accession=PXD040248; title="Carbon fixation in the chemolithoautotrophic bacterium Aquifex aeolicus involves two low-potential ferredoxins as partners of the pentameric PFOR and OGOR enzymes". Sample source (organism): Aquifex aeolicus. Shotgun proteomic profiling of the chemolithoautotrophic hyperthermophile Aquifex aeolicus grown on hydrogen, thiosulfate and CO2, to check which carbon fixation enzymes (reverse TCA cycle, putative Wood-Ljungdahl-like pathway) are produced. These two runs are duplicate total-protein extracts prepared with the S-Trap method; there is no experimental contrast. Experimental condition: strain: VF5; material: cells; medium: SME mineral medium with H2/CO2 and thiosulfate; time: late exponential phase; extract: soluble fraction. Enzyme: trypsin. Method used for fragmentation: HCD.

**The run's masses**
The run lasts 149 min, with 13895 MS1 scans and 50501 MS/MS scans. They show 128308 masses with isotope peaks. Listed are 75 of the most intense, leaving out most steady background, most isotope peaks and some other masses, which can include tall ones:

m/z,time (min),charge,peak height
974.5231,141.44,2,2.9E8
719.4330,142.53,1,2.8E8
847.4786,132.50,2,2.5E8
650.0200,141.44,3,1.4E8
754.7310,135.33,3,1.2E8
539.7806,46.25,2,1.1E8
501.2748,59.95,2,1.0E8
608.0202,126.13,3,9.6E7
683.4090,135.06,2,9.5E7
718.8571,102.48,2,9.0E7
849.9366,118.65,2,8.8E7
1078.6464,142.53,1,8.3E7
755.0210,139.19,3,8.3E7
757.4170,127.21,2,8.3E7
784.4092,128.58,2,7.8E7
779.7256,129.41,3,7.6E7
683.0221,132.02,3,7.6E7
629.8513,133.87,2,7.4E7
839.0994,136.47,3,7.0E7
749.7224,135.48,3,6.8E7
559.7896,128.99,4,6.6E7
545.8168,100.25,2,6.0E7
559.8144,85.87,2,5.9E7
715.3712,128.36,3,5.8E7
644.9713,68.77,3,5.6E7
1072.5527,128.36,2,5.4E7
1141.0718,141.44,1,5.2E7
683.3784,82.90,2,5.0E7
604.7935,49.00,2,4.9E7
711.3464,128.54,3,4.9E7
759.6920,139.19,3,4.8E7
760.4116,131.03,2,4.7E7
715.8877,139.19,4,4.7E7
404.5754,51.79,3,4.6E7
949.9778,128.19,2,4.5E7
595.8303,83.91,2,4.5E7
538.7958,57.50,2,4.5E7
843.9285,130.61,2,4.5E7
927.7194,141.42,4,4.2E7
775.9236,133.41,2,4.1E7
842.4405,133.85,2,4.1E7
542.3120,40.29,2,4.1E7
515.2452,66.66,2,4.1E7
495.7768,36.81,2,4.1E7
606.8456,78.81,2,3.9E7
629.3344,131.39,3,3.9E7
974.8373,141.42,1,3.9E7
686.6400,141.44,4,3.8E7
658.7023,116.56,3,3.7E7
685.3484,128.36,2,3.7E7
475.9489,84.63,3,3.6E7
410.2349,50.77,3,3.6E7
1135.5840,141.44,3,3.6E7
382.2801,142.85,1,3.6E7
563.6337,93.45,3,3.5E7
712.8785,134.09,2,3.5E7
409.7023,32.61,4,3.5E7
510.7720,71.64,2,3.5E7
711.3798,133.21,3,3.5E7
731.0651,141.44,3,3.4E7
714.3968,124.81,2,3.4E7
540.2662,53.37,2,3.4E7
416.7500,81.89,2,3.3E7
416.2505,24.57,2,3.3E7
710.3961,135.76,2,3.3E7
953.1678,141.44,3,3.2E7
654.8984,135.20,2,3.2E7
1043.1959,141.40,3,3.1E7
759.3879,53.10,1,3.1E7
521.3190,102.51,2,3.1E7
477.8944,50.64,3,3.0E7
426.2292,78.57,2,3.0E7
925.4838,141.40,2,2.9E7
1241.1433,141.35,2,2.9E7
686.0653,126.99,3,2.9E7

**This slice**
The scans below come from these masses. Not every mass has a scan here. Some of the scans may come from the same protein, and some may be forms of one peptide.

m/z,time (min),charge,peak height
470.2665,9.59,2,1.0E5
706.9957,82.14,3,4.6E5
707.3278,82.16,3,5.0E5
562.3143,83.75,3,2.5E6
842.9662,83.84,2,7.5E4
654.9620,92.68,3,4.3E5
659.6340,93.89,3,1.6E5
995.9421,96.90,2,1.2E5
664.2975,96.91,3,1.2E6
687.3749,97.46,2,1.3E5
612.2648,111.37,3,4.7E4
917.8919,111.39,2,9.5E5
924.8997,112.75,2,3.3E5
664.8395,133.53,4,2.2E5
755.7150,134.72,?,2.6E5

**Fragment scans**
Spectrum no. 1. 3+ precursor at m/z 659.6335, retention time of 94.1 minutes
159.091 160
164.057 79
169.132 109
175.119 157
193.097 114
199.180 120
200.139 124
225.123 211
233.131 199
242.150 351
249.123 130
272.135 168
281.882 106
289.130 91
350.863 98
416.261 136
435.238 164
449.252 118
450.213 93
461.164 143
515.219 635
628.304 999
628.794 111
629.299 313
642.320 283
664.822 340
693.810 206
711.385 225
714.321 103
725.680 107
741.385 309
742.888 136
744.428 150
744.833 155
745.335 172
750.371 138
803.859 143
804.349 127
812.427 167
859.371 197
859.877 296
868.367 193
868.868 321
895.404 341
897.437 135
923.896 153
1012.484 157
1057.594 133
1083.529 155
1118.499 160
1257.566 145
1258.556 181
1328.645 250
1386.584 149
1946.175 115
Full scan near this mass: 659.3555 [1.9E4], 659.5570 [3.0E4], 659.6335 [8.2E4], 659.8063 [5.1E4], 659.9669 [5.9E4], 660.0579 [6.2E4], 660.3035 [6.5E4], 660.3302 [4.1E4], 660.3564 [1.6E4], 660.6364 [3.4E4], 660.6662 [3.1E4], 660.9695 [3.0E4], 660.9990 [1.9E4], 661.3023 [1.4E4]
Peptide: LQEGYEC[+71.0371]ADWYIC[+57.0215]KK
Confidence: 90%
Other contenders: n/a
From: Peroxiredoxin (aq_858, O67024)
Peak identities: y3 435.24; y5 711.39; y7 1012.48; y8 1083.53; y9 1257.57; y9 2+ 629.30; y10 2+ 693.81; y12 2+ 803.86; y13 2+ 868.37; b2 242.15; y13-H2O 2+ 859.37; y13-NH3 2+ 859.88; y14-NH3 2+ 923.90; b2-NH3 225.12; imm. W 159.09; y13 2+ iso1 868.87

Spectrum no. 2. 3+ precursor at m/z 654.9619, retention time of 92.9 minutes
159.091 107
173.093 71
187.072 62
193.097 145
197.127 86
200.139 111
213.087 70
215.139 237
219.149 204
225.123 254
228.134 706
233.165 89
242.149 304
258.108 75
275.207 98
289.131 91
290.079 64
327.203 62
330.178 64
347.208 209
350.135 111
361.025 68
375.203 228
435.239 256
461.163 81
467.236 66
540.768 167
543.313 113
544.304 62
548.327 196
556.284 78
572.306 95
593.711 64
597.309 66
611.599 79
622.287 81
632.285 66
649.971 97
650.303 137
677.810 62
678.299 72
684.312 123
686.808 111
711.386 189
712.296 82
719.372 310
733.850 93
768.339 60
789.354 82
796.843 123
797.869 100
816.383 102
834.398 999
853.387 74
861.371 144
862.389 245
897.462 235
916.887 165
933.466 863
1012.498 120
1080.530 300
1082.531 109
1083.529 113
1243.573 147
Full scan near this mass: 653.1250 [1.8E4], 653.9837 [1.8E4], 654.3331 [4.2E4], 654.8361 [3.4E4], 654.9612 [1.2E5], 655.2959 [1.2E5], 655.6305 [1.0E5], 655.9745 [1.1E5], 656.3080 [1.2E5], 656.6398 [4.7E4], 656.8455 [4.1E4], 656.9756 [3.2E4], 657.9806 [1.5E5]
Relative to scan 1, the neutral mass is about 14.01 Da lighter. The peaks in common include that scan's b2, y3, y5, y7 and y8. Shifted by that mass, divided by the ion's charge: scan 1's y9 to 1243.57, y9 2+ to 622.29, y10 2+ to 686.81, y12 2+ to 796.84, y13 2+ to 861.37.
Peptide: LQEGYEC[+57.0215]ADWYIC[+57.0215]KK
Confidence: 99%
Other contenders: n/a
From: Peroxiredoxin (aq_858, O67024)
Peak identities: y2 275.21; y3 435.24; y4 548.33; y5 711.39; y6 897.46; y7 1012.50; y8 1083.53; y9 1243.57; y9 2+ 622.29; y10 2+ 686.81; y11 2+ 768.34; y12 2+ 796.84; y13 2+ 861.37; b2 242.15; y10-H2O 2+ 677.81; y10-NH3 2+ 678.30; y14-NH3 2+ 916.89; b2-NH3 225.12; internal EGY 350.14; imm. W 159.09

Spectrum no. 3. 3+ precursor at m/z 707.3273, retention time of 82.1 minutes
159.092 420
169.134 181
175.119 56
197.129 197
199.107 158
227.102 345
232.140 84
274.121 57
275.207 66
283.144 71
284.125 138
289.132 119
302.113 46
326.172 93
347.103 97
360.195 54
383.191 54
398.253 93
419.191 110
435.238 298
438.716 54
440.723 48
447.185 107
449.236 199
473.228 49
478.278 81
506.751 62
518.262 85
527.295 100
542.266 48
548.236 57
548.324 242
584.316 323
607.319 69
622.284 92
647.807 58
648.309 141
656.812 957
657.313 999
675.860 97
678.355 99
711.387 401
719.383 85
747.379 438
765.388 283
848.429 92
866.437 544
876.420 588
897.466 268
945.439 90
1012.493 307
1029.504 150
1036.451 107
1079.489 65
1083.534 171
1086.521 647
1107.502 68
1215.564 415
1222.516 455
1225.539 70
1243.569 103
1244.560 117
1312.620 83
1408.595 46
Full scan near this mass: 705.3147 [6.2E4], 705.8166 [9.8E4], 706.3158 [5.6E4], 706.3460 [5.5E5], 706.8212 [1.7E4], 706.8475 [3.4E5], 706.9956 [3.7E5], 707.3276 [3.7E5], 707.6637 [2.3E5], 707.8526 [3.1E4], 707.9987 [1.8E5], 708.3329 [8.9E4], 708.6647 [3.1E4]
Peptide: RLQEGYEC[+57.0215]ADWYIC[+57.0215]KK with an M+1 precursor
Confidence: 99%
Other contenders: n/a
From: Peroxiredoxin (aq_858, O67024)
Peak identities: y2 275.21; y3 435.24; y4 548.32; y5 711.39; y6 897.47; y6 2+ 449.24; y7 1012.49; y7 2+ 506.75; y8 1083.53; y8 2+ 542.27; y9 1243.57; y9 2+ 622.28; b3 398.25; b4 527.30; b5 584.32; b6 747.38; b7 876.42; b7 2+ 438.72; b8 1036.45; b9 1107.50; b10 1222.52; b11 1408.60; y6-NH3 2+ 440.72; y9-H2O 1225.54; a6 719.38; a7 848.43; a9 1079.49; internal IC[+57.0215] 274.12; internal C[+57.0215]K 289.13; internal DW 302.11; internal C[+57.0215]AD 347.10; imm. W 159.09

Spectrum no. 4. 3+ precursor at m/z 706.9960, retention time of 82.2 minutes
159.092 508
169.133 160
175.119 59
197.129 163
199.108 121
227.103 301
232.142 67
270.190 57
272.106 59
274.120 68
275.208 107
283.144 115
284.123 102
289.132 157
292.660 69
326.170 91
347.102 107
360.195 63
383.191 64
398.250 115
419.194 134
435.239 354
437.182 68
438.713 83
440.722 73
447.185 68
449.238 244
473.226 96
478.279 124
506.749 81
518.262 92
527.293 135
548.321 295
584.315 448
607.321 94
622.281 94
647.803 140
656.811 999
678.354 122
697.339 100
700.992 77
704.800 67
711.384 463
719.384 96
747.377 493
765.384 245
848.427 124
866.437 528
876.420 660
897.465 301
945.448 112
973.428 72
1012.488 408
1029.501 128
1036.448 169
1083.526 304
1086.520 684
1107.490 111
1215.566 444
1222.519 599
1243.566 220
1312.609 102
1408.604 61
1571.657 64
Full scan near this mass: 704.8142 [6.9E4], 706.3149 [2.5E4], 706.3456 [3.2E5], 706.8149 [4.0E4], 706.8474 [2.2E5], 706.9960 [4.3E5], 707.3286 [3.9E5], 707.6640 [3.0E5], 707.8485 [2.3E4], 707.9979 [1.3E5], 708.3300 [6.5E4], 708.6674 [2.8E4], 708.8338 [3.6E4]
Compared with scan 2, the neutral mass is about 156.10 Da heavier. Shared peaks include that scan's y3, y4, y5, y6, y7, y8, y9 and y9 2+. Shifted by that mass: that scan's b2 to 398.25 (b3 here).
Peptide: RLQEGYEC[+57.0215]ADWYIC[+57.0215]KK
Confidence: 99%
Other contenders: n/a
From: Peroxiredoxin (aq_858, O67024)
Peak identities: y2 275.21; y3 435.24; y4 548.32; y5 711.38; y6 897.47; y6 2+ 449.24; y7 1012.49; y7 2+ 506.75; y8 1083.53; y9 1243.57; y9 2+ 622.28; b2 270.19; b3 398.25; b4 527.29; b5 584.32; b5 2+ 292.66; b6 747.38; b7 876.42; b7 2+ 438.71; b8 1036.45; b9 1107.49; b10 1222.52; b11 1408.60; b11 2+ 704.80; b12 1571.66; y6-NH3 2+ 440.72; y15-NH3 2+ 973.43; a6 719.38; a7 848.43; p-H2O 3+ 700.99; internal IC[+57.0215] 274.12; internal C[+57.0215]K 289.13; internal C[+57.0215]AD 347.10; internal YIC[+57.0215] 437.18; imm. W 159.09
Likely interfering peptide: VPEGYTSAEFVGR (2+, m/z 706.35): y1 175.12; b2 197.13; y2 232.14; b3 326.17; b4 383.19; y4 478.28; y5 607.32; y6 678.35; y7 765.38; y8 866.44; y9 1029.50; y10 1086.52; y11 1215.57; y12 1312.61

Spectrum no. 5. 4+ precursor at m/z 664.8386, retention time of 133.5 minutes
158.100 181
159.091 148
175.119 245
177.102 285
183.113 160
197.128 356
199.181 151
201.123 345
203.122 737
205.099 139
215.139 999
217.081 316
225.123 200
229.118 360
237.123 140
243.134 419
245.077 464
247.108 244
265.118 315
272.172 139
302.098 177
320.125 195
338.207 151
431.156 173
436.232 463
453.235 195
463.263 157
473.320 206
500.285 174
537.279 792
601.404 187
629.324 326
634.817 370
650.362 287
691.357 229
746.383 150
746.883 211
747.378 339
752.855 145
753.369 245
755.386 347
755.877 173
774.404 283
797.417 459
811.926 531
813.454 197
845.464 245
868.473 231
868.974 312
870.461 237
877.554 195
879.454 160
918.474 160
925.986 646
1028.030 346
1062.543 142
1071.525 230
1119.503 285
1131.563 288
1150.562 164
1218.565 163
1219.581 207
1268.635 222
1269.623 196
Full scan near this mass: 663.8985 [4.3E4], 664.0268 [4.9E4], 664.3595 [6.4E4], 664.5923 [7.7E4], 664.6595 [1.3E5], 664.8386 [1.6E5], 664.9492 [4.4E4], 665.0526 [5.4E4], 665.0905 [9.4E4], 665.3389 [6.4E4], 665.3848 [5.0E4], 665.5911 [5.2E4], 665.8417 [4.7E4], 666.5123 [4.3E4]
Peptide: ELLDEGFDLIQLHGDEDIELGKR with an M+2 precursor
Confidence: 99%
Other contenders: n/a
From: N-(5'-phosphoribosyl)anthranilate isomerase (trpF, O67853)
Peak identities: y1 175.12; y4 473.32; y10 1131.56; y11 1268.64; y11 2+ 634.82; y12 2+ 691.36; y13 2+ 755.39; y14 2+ 811.93; y15 2+ 868.47; y16 2+ 925.99; y18 2+ 1028.03; b2 243.13; y7-NH3 813.45; y13-H2O 2+ 746.38; y13-NH3 2+ 746.88; b2-H2O 225.12; b3-H2O 338.21; b4-H2O 453.24; a2 215.14; internal DEG 302.10; internal GFD 320.13; internal QLHG 436.23; y13-NH3 2+ iso1 747.38; y15 2+ iso1 868.97

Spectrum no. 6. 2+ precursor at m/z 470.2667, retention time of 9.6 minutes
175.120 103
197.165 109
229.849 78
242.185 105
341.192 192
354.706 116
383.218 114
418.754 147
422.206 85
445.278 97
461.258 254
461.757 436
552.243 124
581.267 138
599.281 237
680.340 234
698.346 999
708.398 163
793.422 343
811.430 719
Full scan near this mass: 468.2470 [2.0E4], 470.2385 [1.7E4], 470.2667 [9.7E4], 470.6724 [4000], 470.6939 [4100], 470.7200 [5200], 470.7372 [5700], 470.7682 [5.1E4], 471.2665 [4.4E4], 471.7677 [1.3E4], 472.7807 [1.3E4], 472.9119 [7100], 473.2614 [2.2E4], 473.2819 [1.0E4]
Peptide: KLVEEGHK
Confidence: 99%
Other contenders: n/a
From: N-(5'-phosphoribosyl)anthranilate isomerase (trpF, O67853)
Peak identities: y3 341.19; y5 599.28; y6 698.35; y7 811.43; b2 242.19; b7 793.42; y5-H2O 581.27; y6-H2O 680.34; p-H2O 2+ 461.26; p-NH3 2+ 461.76

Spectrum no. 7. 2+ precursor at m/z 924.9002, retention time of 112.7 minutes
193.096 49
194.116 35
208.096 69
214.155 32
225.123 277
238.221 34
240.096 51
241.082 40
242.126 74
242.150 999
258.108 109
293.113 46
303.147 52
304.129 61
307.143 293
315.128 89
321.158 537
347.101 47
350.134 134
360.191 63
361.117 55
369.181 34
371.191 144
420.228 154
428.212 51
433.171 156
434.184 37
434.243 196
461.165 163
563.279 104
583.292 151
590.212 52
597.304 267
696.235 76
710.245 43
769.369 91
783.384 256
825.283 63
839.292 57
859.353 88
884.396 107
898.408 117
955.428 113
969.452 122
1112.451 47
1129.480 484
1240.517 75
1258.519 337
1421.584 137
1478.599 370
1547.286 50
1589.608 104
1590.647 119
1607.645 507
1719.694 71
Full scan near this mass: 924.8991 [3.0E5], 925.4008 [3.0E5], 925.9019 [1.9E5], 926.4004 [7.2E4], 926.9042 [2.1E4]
Compared with scan 2, this peptide measures about 114.08 Da lighter. Shared peaks include scan 2's b2. Moved by the same mass: that scan's y3 to 321.16 (y2 here), y4 to 434.24 (y3 here), y5 to 597.30 (y4 here), y6 to 783.38 (y5 here), y7 to 898.41 (y6 here).
Peptide: LQEGYEC[+57.0215]ADWYIC[+71.0371]K
Confidence: 75%
Other contenders: n/a
From: Peroxiredoxin (aq_858, O67024), if the peptide is right
Peak identities: y2 321.16; y3 434.24; y4 597.30; y5 783.38; y6 898.41; y7 969.45; y8 1129.48; y9 1258.52; y10 1421.58; y11 1478.60; y12 1607.65; b2 242.15; b3 371.19; b4 428.21; y2-H2O 303.15; y2-NH3 304.13; y8-NH3 1112.45; y9-H2O 1240.52; y13-H2O 2+ 859.35; b2-NH3 225.12; a2 214.16; internal QE-H2O 240.10; internal QE 258.11; internal YE 293.11; internal QEG 315.13; internal C[+57.0215]AD 347.10; internal EGY 350.13; internal EC[+57.0215]A 361.12

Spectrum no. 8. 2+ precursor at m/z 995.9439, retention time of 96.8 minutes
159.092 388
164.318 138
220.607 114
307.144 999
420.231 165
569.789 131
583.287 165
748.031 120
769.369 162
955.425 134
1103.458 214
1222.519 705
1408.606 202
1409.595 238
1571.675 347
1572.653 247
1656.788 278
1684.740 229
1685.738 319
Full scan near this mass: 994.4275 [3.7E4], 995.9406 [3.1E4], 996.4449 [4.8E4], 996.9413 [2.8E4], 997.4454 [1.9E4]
Against scan 4, the neutral mass is about 128.09 Da lighter. The peaks in common include scan 4's b10, b11 and b12. Shifted by that mass: that scan's y3 to 307.14 (y2 here), y4 to 420.23 (y3 here), y5 to 583.29 (y4 here), y6 to 769.37 (y5 here), y8 to 955.43 (y7 here).
Peptide: RLQEGYEC[+57.0215]ADWYIC[+57.0215]K
Confidence: 90%
Other contenders: n/a
From: Peroxiredoxin (aq_858, O67024)
Peak identities: y2 307.14; y3 420.23; y4 583.29; y5 769.37; y7 955.43; b10 1222.52; b11 1408.61; b12 1571.68; b13 1684.74; imm. W 159.09; b13 iso1 1685.74

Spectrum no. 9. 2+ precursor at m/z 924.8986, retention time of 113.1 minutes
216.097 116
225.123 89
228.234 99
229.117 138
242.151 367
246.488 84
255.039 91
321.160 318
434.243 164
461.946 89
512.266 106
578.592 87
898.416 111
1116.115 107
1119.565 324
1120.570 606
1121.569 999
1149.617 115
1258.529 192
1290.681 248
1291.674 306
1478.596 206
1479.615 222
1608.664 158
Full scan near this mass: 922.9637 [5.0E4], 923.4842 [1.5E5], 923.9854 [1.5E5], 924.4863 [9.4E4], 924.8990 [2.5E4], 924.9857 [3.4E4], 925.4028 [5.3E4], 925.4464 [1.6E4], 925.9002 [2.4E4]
Peptide: LQEGYEC[+57.0215]ADWYIC[+71.0371]K
Confidence: 40%
Other contenders: n/a
From: Peroxiredoxin (aq_858, O67024), if the peptide is right
Peak identities: y2 321.16; y3 434.24; y6 898.42; y9 1258.53; y11 1478.60; b2 242.15; b2-NH3 225.12

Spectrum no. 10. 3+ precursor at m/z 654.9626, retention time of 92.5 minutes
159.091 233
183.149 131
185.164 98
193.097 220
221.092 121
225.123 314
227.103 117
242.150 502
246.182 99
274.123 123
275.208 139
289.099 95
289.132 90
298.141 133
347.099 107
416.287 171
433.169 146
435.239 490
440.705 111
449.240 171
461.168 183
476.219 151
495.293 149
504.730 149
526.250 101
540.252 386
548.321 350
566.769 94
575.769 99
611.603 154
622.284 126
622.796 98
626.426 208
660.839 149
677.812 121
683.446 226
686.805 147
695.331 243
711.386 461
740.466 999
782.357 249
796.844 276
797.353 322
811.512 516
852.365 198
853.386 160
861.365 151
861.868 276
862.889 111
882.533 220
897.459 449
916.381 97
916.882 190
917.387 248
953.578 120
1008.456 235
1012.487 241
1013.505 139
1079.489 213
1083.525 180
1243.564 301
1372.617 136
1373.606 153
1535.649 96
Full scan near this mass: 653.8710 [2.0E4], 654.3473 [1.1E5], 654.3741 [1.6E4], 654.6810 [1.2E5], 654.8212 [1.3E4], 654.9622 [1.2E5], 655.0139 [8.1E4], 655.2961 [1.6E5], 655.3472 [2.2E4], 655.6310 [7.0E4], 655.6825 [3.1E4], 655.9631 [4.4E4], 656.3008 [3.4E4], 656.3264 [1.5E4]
The same precursor as scan 2 and at about the same time. The peaks in common include that scan's y6, y7, y8, y9, y9 2+, y10 2+, y12 2+ and y13 2+.
Peptide: LQEGYEC[+57.0215]ADWYIC[+57.0215]KK
Confidence: 99%
Other contenders: n/a
From: Peroxiredoxin (aq_858, O67024)
Peak identities: y2 275.21; y3 435.24; y4 548.32; y5 711.39; y6 897.46; y6 2+ 449.24; y7 1012.49; y8 1083.53; y9 1243.56; y9 2+ 622.28; y10 1372.62; y10 2+ 686.81; y11 1535.65; y12 2+ 796.84; y13 2+ 861.37; b2 242.15; y10-H2O 2+ 677.81; y13-H2O 2+ 852.37; y14-H2O 2+ 916.38; y14-NH3 2+ 916.88; b2-NH3 225.12; internal C[+57.0215]AD 347.10; imm. W 159.09; y12 2+ iso1 797.35; y13 2+ iso1 861.87; y14-NH3 2+ iso1 917.39

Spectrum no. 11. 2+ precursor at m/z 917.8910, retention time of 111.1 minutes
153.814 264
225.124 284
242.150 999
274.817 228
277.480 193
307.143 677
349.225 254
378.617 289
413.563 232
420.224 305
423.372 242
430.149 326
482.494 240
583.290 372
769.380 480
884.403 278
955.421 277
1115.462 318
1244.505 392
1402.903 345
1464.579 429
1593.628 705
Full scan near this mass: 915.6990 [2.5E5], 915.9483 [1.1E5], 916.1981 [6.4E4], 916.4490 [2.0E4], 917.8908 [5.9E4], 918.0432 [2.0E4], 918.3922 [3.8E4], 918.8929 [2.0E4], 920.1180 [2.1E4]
Against scan 2, this peptide measures about 128.10 Da lighter. Shared peaks include scan 2's b2. Shifted by that mass: scan 2's y3 to 307.14 (y2 here), y4 to 420.22 (y3 here), y5 to 583.29 (y4 here), y6 to 769.38 (y5 here), y7 to 884.40 (y6 here).
Peptide: LQEGYEC[+57.0215]ADWYIC[+57.0215]K
Confidence: 99%
Other contenders: n/a
From: Peroxiredoxin (aq_858, O67024)
Peak identities: y2 307.14; y3 420.22; y4 583.29; y5 769.38; y6 884.40; y7 955.42; y8 1115.46; y9 1244.51; y11 1464.58; y12 1593.63; b2 242.15; b2-NH3 225.12

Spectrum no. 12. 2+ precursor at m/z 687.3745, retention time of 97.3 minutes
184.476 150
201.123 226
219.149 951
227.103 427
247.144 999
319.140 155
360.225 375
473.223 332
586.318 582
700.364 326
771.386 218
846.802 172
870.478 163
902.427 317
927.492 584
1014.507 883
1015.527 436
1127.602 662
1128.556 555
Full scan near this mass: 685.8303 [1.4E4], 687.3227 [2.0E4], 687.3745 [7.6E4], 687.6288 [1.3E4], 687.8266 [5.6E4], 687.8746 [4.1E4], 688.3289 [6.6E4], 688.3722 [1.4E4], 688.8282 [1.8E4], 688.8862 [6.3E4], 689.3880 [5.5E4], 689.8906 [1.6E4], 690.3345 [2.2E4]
Peptide: VFLSGGLNPENVK
Confidence: 99%
Other contenders: n/a
From: N-(5'-phosphoribosyl)anthranilate isomerase (trpF, O67853)
Peak identities: y5 586.32; y6 700.36; y8 870.48; y9 927.49; y11 1127.60; b2 247.14; b3 360.23; b10 1014.51; b11 1128.56; a2 219.15; internal LS 201.12; internal PE 227.10

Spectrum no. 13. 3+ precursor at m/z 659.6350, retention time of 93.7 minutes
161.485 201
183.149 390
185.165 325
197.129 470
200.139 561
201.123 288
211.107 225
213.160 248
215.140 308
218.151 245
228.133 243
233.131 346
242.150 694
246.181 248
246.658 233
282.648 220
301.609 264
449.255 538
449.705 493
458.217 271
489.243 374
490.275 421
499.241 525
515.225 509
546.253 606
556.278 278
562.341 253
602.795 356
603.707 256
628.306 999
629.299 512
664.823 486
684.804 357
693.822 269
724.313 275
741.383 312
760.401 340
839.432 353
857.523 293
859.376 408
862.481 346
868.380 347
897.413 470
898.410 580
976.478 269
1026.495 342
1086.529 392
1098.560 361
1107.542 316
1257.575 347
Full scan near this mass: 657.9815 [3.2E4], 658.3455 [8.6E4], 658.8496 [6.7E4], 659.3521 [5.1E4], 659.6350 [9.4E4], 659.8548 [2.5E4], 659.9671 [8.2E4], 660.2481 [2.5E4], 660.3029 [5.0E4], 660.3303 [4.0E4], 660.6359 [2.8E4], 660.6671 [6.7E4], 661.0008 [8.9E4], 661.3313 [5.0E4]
Peptide: LQEGYEC[+57.0215]ADWYIC[+57.0215]K[+14.0157]K
Confidence: 35%
Other contenders: n/a
From: Peroxiredoxin (aq_858, O67024), if the peptide is right
Peak identities: y3 449.26; y4 562.34; y7 1026.50; y9 1257.58; y9 2+ 629.30; y10 2+ 693.82; y13 2+ 868.38; b2 242.15; y10-H2O 2+ 684.80; y13-H2O 2+ 859.38

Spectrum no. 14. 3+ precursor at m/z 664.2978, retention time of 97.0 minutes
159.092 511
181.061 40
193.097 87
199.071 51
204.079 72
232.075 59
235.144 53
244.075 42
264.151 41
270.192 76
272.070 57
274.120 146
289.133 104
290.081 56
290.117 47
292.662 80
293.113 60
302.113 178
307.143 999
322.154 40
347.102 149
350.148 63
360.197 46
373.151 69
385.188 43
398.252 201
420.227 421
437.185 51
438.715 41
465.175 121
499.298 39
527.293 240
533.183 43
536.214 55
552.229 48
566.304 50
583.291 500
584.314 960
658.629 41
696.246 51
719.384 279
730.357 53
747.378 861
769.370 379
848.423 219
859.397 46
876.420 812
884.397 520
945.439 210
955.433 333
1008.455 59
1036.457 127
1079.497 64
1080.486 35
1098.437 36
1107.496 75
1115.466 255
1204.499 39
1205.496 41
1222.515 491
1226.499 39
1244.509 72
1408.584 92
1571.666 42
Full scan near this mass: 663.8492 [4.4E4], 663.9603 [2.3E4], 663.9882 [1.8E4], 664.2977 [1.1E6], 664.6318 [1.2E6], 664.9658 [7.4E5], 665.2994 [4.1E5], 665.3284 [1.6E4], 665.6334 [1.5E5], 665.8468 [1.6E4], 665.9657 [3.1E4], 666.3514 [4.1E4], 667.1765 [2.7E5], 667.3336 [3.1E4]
The same neutral mass as scan 8, at another charge and at about the same time. The peaks in common include scan 8's b10, b11, b12, y2, y3, y4, y5 and y7.
Peptide: RLQEGYEC[+57.0215]ADWYIC[+57.0215]K
Confidence: 99%
Other contenders: n/a
From: Peroxiredoxin (aq_858, O67024)
Peak identities: y2 307.14; y3 420.23; y4 583.29; y5 769.37; y5 2+ 385.19; y6 884.40; y7 955.43; y8 1115.47; y9 1244.51; b2 270.19; b3 398.25; b4 527.29; b4 2+ 264.15; b5 584.31; b5 2+ 292.66; b6 747.38; b7 876.42; b7 2+ 438.72; b8 1036.46; b9 1107.50; b10 1222.52; b11 1408.58; b12 1571.67; y2-H2O 289.13; y2-NH3 290.12; y8-NH3 1098.44; y9-H2O 1226.50; b5-H2O 566.30; b6-NH3 730.36; b7-NH3 859.40; b10-H2O 1204.50; b10-NH3 1205.50; a4 499.30; a6 719.38; a7 848.42; a8 1008.46; a9 1079.50; internal C[+57.0215]A-CO 204.08; internal C[+57.0215]A 232.08; internal EC[+57.0215]-H2O 272.07; internal IC[+57.0215] 274.12; internal EC[+57.0215] 290.08; internal YE 293.11; internal DW 302.11; internal WY-CO 322.15; internal C[+57.0215]AD 347.10; internal WY 350.15; internal ADW 373.15; internal YIC[+57.0215] 437.19; internal DWY 465.18; internal C[+57.0215]ADW 533.18; internal ADWY 536.21; imm. W 159.09

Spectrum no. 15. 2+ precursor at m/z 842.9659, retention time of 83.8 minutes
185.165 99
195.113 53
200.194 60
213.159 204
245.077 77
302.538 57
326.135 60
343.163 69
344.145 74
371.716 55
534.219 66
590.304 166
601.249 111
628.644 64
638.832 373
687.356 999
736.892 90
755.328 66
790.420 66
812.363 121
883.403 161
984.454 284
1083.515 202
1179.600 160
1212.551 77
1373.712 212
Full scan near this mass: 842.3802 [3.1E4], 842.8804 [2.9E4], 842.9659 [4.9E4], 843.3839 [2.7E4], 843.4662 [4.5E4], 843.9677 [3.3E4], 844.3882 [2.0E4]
Peptide: VIVPPPTTYEDAVKR
Confidence: 90%
Other contenders: n/a
From: Peroxiredoxin (aq_858, O67024)
Peak identities: y10 1179.60; y10 2+ 590.30; y11 2+ 638.83; y12 1373.71; y12 2+ 687.36; y13 2+ 736.89; b2 213.16; a2 185.17; internal PP 195.11
Likely interfering peptide: EDVQEVTAGYEC[+57.0215]GVK (2+, m/z 842.38): b2 245.08; b3 344.15; b5 601.25; y7 812.36; y8 883.40; y10 1083.52; y11 1212.55

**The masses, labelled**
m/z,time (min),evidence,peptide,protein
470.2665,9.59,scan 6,KLVEEGHK,trpF
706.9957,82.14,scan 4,RLQEGYEC[+57.0215]ADWYIC[+57.0215]KK,aq_858
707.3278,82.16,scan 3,RLQEGYEC[+57.0215]ADWYIC[+57.0215]KK with an M+1 precursor,aq_858
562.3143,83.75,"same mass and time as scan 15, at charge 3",VIVPPPTTYEDAVKR,aq_858
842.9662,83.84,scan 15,VIVPPPTTYEDAVKR,aq_858
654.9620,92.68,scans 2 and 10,LQEGYEC[+57.0215]ADWYIC[+57.0215]KK,aq_858
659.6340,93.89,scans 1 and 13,LQEGYEC[+71.0371]ADWYIC[+57.0215]KK,aq_858
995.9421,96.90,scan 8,RLQEGYEC[+57.0215]ADWYIC[+57.0215]K,aq_858
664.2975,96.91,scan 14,RLQEGYEC[+57.0215]ADWYIC[+57.0215]K,aq_858
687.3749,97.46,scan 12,VFLSGGLNPENVK,trpF
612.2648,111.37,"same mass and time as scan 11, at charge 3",LQEGYEC[+57.0215]ADWYIC[+57.0215]K,aq_858
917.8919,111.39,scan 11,LQEGYEC[+57.0215]ADWYIC[+57.0215]K,aq_858
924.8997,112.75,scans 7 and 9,LQEGYEC[+57.0215]ADWYIC[+71.0371]K (uncertain),"aq_858, if the peptide is right"
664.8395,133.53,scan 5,ELLDEGFDLIQLHGDEDIELGKR with an M+2 precursor,trpF
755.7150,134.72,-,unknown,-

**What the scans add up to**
- Scans 1, 2, 3, 4, 8, 10, 11, 14 and 15: 5 peptides of Peroxiredoxin (aq_858, O67024). These scans cover residues 191-220 of its 222 residues. Scans 7, 9 and 13 may belong here too.
- Scans 5, 6 and 12: 3 peptides of N-(5'-phosphoribosyl)anthranilate isomerase (trpF, O67853). These scans cover residues 71-93 and 145-165 of its 204 residues.